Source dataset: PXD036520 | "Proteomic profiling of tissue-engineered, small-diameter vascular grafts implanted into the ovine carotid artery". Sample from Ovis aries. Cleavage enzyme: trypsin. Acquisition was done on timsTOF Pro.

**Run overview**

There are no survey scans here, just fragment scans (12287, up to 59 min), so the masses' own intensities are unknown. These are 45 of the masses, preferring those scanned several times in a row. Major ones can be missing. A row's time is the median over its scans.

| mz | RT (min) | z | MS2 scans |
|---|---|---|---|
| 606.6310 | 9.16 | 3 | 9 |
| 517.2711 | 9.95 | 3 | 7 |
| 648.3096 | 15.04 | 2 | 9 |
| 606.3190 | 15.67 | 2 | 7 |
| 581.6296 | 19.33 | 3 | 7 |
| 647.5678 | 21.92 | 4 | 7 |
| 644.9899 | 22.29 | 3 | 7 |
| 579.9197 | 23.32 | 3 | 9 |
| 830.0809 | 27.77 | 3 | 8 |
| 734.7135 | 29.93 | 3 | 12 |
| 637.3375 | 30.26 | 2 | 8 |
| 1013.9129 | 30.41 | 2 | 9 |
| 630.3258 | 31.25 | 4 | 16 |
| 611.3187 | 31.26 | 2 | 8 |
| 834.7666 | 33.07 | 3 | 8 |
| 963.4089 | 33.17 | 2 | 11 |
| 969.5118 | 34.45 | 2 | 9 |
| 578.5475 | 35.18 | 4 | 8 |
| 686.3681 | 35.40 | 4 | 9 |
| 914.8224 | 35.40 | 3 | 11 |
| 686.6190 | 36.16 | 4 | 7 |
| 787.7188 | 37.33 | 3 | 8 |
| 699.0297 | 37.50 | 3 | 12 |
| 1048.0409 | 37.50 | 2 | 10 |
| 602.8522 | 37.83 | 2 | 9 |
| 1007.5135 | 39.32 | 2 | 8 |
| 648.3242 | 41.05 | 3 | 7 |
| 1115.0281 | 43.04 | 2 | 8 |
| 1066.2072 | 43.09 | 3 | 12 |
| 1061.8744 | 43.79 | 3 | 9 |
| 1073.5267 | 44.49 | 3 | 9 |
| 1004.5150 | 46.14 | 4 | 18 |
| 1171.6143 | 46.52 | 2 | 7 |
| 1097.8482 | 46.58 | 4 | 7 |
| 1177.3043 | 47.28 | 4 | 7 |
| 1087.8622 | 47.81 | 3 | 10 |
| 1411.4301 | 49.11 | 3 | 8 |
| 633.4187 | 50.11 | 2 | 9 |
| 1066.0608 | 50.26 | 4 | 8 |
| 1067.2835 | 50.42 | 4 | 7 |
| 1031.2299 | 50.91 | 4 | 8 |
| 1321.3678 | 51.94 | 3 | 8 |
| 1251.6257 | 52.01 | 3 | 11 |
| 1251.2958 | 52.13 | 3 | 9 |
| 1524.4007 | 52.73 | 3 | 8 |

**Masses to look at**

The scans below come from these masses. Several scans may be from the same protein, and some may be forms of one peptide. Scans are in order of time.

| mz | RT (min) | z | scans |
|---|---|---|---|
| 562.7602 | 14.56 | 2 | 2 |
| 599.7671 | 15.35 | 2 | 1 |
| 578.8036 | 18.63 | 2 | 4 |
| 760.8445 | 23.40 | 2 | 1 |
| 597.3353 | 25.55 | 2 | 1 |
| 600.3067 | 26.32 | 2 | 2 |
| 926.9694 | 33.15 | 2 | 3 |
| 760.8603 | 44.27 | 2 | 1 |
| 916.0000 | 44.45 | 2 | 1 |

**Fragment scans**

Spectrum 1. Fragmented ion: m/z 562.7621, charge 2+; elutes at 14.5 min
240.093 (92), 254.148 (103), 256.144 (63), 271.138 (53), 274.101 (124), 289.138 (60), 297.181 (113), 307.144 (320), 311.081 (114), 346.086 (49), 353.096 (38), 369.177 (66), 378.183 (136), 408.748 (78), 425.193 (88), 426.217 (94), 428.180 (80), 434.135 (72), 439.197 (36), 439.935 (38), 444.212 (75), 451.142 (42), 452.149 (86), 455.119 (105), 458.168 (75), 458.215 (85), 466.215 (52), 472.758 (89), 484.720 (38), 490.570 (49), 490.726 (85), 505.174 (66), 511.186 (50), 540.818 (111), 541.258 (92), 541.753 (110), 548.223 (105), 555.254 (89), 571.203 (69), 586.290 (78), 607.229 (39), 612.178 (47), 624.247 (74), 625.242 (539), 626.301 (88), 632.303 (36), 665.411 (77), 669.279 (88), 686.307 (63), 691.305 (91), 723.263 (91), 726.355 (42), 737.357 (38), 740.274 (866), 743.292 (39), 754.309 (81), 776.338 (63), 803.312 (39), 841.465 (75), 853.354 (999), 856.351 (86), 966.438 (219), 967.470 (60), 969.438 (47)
Assignments:
307.144	y2 +C(+57.02)K
378.183	y3 +A
625.242	y5 +C(+57.02)S
740.274	y6 +D
853.354	y7 +L
966.438	y8 +I
607.229	y5-18
254.148	b3-18
434.135	DC(+57.02)SA internal
Peptide call: GTILDC(+57.02)SAC(+57.02)K
Certainty: 0.90

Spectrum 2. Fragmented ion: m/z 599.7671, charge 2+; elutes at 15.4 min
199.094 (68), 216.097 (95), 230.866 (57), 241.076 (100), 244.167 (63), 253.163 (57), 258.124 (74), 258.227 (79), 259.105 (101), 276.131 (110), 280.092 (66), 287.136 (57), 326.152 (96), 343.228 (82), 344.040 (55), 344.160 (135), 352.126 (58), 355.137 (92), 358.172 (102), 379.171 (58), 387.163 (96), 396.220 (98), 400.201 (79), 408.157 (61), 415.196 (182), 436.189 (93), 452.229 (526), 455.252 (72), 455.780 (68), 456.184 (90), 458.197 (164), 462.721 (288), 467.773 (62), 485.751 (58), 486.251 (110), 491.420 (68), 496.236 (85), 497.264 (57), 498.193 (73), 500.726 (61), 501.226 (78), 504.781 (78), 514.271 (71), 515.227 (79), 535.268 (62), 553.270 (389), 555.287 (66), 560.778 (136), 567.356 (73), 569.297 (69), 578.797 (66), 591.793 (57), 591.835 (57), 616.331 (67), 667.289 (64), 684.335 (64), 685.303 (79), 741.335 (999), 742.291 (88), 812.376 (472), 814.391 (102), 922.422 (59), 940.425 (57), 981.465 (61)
Assignments: none
Peptide call: unknown

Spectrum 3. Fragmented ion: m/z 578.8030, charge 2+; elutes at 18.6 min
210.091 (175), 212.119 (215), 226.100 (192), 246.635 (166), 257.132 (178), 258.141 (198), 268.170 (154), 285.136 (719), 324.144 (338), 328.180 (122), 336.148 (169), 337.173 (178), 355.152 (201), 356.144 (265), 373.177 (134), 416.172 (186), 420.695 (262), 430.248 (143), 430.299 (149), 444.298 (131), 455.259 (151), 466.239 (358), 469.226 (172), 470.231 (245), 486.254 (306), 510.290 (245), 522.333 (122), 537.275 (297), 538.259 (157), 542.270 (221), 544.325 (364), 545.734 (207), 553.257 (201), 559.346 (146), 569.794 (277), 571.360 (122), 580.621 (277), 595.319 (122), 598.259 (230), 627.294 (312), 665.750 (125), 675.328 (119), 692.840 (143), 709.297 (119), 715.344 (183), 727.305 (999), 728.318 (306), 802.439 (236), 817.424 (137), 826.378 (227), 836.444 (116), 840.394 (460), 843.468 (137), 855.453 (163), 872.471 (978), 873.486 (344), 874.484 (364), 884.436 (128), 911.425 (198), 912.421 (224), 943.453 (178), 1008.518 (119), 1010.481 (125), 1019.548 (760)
Assignments:
430.299	y4
559.346	y5 +E
872.471	y8 +SPE
1019.548	y9 +F
285.136	b2 +HF
469.226	b4 +SP
598.259	b5 +E
727.305	b6 +E
840.394	b7 +I
420.695	b7^2
911.425	b8 +A
1010.481	b9 +V
855.453	y8-17
709.297	b6-18
355.152	b6-18^2
569.794	prec-18^2
356.144	PEE internal
912.421	b8 isotope
Peptide call: HFSPEEIAVK
Certainty: 0.99

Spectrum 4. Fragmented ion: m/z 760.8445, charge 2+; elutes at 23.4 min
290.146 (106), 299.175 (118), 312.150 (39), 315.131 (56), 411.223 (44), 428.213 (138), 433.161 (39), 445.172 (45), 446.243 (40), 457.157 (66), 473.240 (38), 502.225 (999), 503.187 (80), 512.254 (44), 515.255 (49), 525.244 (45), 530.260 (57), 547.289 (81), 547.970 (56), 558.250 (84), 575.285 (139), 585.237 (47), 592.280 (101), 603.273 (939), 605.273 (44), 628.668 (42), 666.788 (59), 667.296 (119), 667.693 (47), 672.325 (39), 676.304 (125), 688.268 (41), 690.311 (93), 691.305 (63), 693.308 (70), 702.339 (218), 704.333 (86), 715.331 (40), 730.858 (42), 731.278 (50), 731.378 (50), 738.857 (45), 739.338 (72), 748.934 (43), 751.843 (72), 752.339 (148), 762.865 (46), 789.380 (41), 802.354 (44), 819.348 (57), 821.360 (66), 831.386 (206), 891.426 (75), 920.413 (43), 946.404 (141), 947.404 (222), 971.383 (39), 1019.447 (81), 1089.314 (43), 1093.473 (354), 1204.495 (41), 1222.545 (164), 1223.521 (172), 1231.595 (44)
Assignments:
290.146	y2 +DR
502.225	y4 +PD
603.273	y5 +T
702.339	y6 +V
831.386	y7 +E
946.404	y8 +D
1093.473	y9 +F
1222.545	y10 +E
299.175	b3 +LGQ
428.213	b4 +E
575.285	b5 +F
690.311	b6 +D
819.348	b7 +E
1204.495	y10-18
666.788	y11-18^2
558.250	b5-17
547.289	a5
751.843	prec-18^2
752.339	prec-17^2
315.131	GQE internal
Peptide call: LGQEFDEVTPDDR
Certainty: 0.99

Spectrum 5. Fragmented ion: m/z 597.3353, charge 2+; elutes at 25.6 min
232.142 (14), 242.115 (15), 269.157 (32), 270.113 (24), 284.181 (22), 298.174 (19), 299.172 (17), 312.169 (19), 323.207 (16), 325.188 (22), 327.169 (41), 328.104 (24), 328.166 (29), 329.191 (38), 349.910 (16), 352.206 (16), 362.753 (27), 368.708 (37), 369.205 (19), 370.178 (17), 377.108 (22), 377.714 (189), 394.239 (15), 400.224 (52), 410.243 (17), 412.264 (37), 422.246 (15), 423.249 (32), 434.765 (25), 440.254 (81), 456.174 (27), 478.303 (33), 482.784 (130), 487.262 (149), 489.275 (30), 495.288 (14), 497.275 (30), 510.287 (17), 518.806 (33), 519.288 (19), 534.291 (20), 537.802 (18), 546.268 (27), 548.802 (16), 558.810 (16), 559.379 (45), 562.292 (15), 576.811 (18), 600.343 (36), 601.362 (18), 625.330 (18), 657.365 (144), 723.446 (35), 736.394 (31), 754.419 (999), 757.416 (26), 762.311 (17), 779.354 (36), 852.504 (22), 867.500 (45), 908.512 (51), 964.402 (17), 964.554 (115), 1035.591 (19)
Assignments:
232.142	y2 +GR
329.191	y3 +P
400.224	y4 +A
487.262	y5 +S
600.343	y6 +L
657.365	y7 +G
754.419	y8 +P
377.714	y8^2
867.500	y9 +L
964.554	y10 +P
482.784	y10^2
1035.591	y11 +A
327.169	b4
440.254	b5 +L
312.169	y3-17
368.708	y8-18^2
369.205	y8-17^2
422.246	b5-18
519.288	b6-18
299.172	a4
478.303	PLPGL internal
Peptide call: ASAPLPGLSAPGR
Certainty: 0.99

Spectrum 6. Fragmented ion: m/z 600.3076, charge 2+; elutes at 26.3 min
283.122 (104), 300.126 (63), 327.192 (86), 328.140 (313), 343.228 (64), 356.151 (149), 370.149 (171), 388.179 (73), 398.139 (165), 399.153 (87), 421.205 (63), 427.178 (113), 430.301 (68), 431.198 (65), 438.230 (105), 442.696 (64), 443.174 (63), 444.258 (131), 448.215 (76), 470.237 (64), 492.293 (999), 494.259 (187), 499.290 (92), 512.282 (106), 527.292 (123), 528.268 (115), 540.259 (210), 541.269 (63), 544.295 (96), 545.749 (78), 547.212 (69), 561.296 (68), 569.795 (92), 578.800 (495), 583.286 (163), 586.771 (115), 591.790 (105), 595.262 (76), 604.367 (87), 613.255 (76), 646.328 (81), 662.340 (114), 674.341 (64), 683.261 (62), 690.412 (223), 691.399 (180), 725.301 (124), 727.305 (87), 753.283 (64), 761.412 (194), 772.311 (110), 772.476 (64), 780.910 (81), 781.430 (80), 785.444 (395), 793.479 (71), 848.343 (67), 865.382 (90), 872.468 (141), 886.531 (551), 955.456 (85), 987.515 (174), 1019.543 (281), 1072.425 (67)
Assignments:
430.301	y4
785.444	y7 +PEE
872.468	y8 +S
1019.543	y9 +F
328.140	b2 +(+43.01)-HF
865.382	b7-18
591.790	prec-17^2
Peptide call: (+43.01)-HFSPEEIAVK
Certainty: 0.40

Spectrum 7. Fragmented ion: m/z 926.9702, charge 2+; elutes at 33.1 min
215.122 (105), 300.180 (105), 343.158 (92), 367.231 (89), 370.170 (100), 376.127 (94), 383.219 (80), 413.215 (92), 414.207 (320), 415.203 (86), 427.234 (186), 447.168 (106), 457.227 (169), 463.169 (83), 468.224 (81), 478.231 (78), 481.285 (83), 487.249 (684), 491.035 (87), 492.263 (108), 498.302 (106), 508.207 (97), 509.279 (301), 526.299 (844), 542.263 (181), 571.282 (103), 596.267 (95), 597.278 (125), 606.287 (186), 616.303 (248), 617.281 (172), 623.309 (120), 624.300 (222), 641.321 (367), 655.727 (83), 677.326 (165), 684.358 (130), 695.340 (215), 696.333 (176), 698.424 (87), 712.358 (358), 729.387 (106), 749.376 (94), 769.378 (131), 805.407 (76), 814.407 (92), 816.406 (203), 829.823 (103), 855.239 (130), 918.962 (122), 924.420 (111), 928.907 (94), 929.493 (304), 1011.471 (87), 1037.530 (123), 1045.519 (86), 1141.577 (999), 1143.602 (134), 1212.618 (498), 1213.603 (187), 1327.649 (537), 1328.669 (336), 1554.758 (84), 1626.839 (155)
Assignments:
487.249	y5
616.303	y6 +E
729.387	y7 +I
816.406	y8 +S
929.493	y9 +I
1141.577	y11 +PD
571.282	y11^2
1212.618	y12 +A
1327.649	y13 +D
1554.758	y15 +NL
413.215	b4
526.299	b5 +L
641.321	b6 +D
712.358	b7 +A
1037.530	b10 +PDI
769.378	y15-17^2
509.279	b5-17
623.309	b6-18
624.300	b6-17
695.340	b7-17
498.302	a5
343.158	NLD internal
Peptide call: VQANLDAPDISIEGPDAK
Certainty: 0.99

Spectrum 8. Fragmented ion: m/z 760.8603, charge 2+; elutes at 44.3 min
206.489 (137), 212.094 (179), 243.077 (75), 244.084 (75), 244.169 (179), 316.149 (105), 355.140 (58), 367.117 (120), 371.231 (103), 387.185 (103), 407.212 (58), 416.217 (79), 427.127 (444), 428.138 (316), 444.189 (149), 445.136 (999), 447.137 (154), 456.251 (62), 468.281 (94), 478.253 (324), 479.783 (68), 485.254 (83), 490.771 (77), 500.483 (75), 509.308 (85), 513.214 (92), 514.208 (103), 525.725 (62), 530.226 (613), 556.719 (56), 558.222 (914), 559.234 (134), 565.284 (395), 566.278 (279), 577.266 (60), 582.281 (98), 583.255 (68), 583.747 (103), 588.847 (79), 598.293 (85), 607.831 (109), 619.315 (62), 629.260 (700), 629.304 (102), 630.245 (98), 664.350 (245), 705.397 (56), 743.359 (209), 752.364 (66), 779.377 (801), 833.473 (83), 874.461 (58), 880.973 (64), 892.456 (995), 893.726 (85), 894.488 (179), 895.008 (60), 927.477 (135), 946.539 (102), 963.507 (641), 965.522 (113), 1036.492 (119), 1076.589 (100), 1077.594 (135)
Assignments:
478.253	y4
565.284	y5 +S
664.350	y6 +V
779.377	y7 +D
892.456	y8 +L
963.507	y9 +A
1076.589	y10 +L
243.077	b2 +C(+39.99)V
445.136	b4 +SD
558.222	b5 +L
629.260	b6 +A
874.461	y8-18
427.127	b4-18
530.226	a5
316.149	SDL internal
387.185	SDLA internal
Peptide call: C(+39.99)VSDLALDVSTTEK
Certainty: 0.70

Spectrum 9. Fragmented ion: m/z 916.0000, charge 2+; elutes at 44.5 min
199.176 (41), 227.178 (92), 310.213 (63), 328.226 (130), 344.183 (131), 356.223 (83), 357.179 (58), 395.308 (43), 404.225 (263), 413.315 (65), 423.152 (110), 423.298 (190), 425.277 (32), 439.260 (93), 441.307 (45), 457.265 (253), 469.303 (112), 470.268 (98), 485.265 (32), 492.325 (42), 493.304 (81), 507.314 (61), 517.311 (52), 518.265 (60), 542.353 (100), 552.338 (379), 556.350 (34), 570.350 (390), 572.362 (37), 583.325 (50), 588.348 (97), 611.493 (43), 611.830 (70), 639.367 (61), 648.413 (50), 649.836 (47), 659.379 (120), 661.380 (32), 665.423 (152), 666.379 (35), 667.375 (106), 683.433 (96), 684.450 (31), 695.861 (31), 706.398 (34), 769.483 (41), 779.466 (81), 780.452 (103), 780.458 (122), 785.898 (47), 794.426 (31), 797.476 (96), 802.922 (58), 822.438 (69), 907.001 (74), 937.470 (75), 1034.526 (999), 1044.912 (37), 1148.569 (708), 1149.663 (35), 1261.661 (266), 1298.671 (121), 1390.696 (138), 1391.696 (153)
Assignments:
404.225	y3 +TQR
517.311	y4 +I
588.348	y5 +A
659.379	y6 +A
822.438	y7 +Y
937.470	y8 +D
1034.526	y9 +P
1148.569	y10 +N
1261.661	y11 +L
1390.696	y12 +E
695.861	y12^2
802.922	y14^2 +TI
227.178	b2 +LL
328.226	b3 +T
441.307	b4 +I
570.350	b5 +E
683.433	b6 +L
797.476	b7 +N
310.213	b3-18
423.298	b4-18
552.338	b5-18
665.423	b6-18
779.466	b7-18
780.452	b7-17
413.315	a4
542.353	a5
769.483	a7
907.001	prec-18^2
344.183	TIE internal
357.179	ELN internal
457.265	LTIE internal
1391.696	y12 isotope
Peptide call: LLTIELNPDYAAITQR
Certainty: 0.99

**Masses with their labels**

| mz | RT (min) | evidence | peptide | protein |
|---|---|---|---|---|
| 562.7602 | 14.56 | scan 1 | GTILDC(+57.02)SAC(+57.02)K | ITGA1 |
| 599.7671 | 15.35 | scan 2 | not assigned | - |
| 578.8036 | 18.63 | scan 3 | HFSPEEIAVK | HSPB6 |
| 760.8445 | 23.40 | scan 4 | LGQEFDEVTPDDR | FABP4 |
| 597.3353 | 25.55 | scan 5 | ASAPLPGLSAPGR | HSPB6 |
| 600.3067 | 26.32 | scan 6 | (+43.01)-HFSPEEIAVK (only a guess) | HSPB6, if the peptide is right |
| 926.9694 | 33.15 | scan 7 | VQANLDAPDISIEGPDAK | PDZ domain-containing protein (A0A835ZU67) |
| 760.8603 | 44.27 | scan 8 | C(+39.99)VSDLALDVSTTEK (uncertain) | ITGA1, if the peptide is right |
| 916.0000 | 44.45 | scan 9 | LLTIELNPDYAAITQR | COMT |

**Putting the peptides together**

- Scans 3 and 5: 2 peptides of Heat shock protein family B (small) member 6 (HSPB6, A0AC11C6K2). These scans cover residues 71-83 and 138-147 of its 220 residues. Scan 6 may belong here too.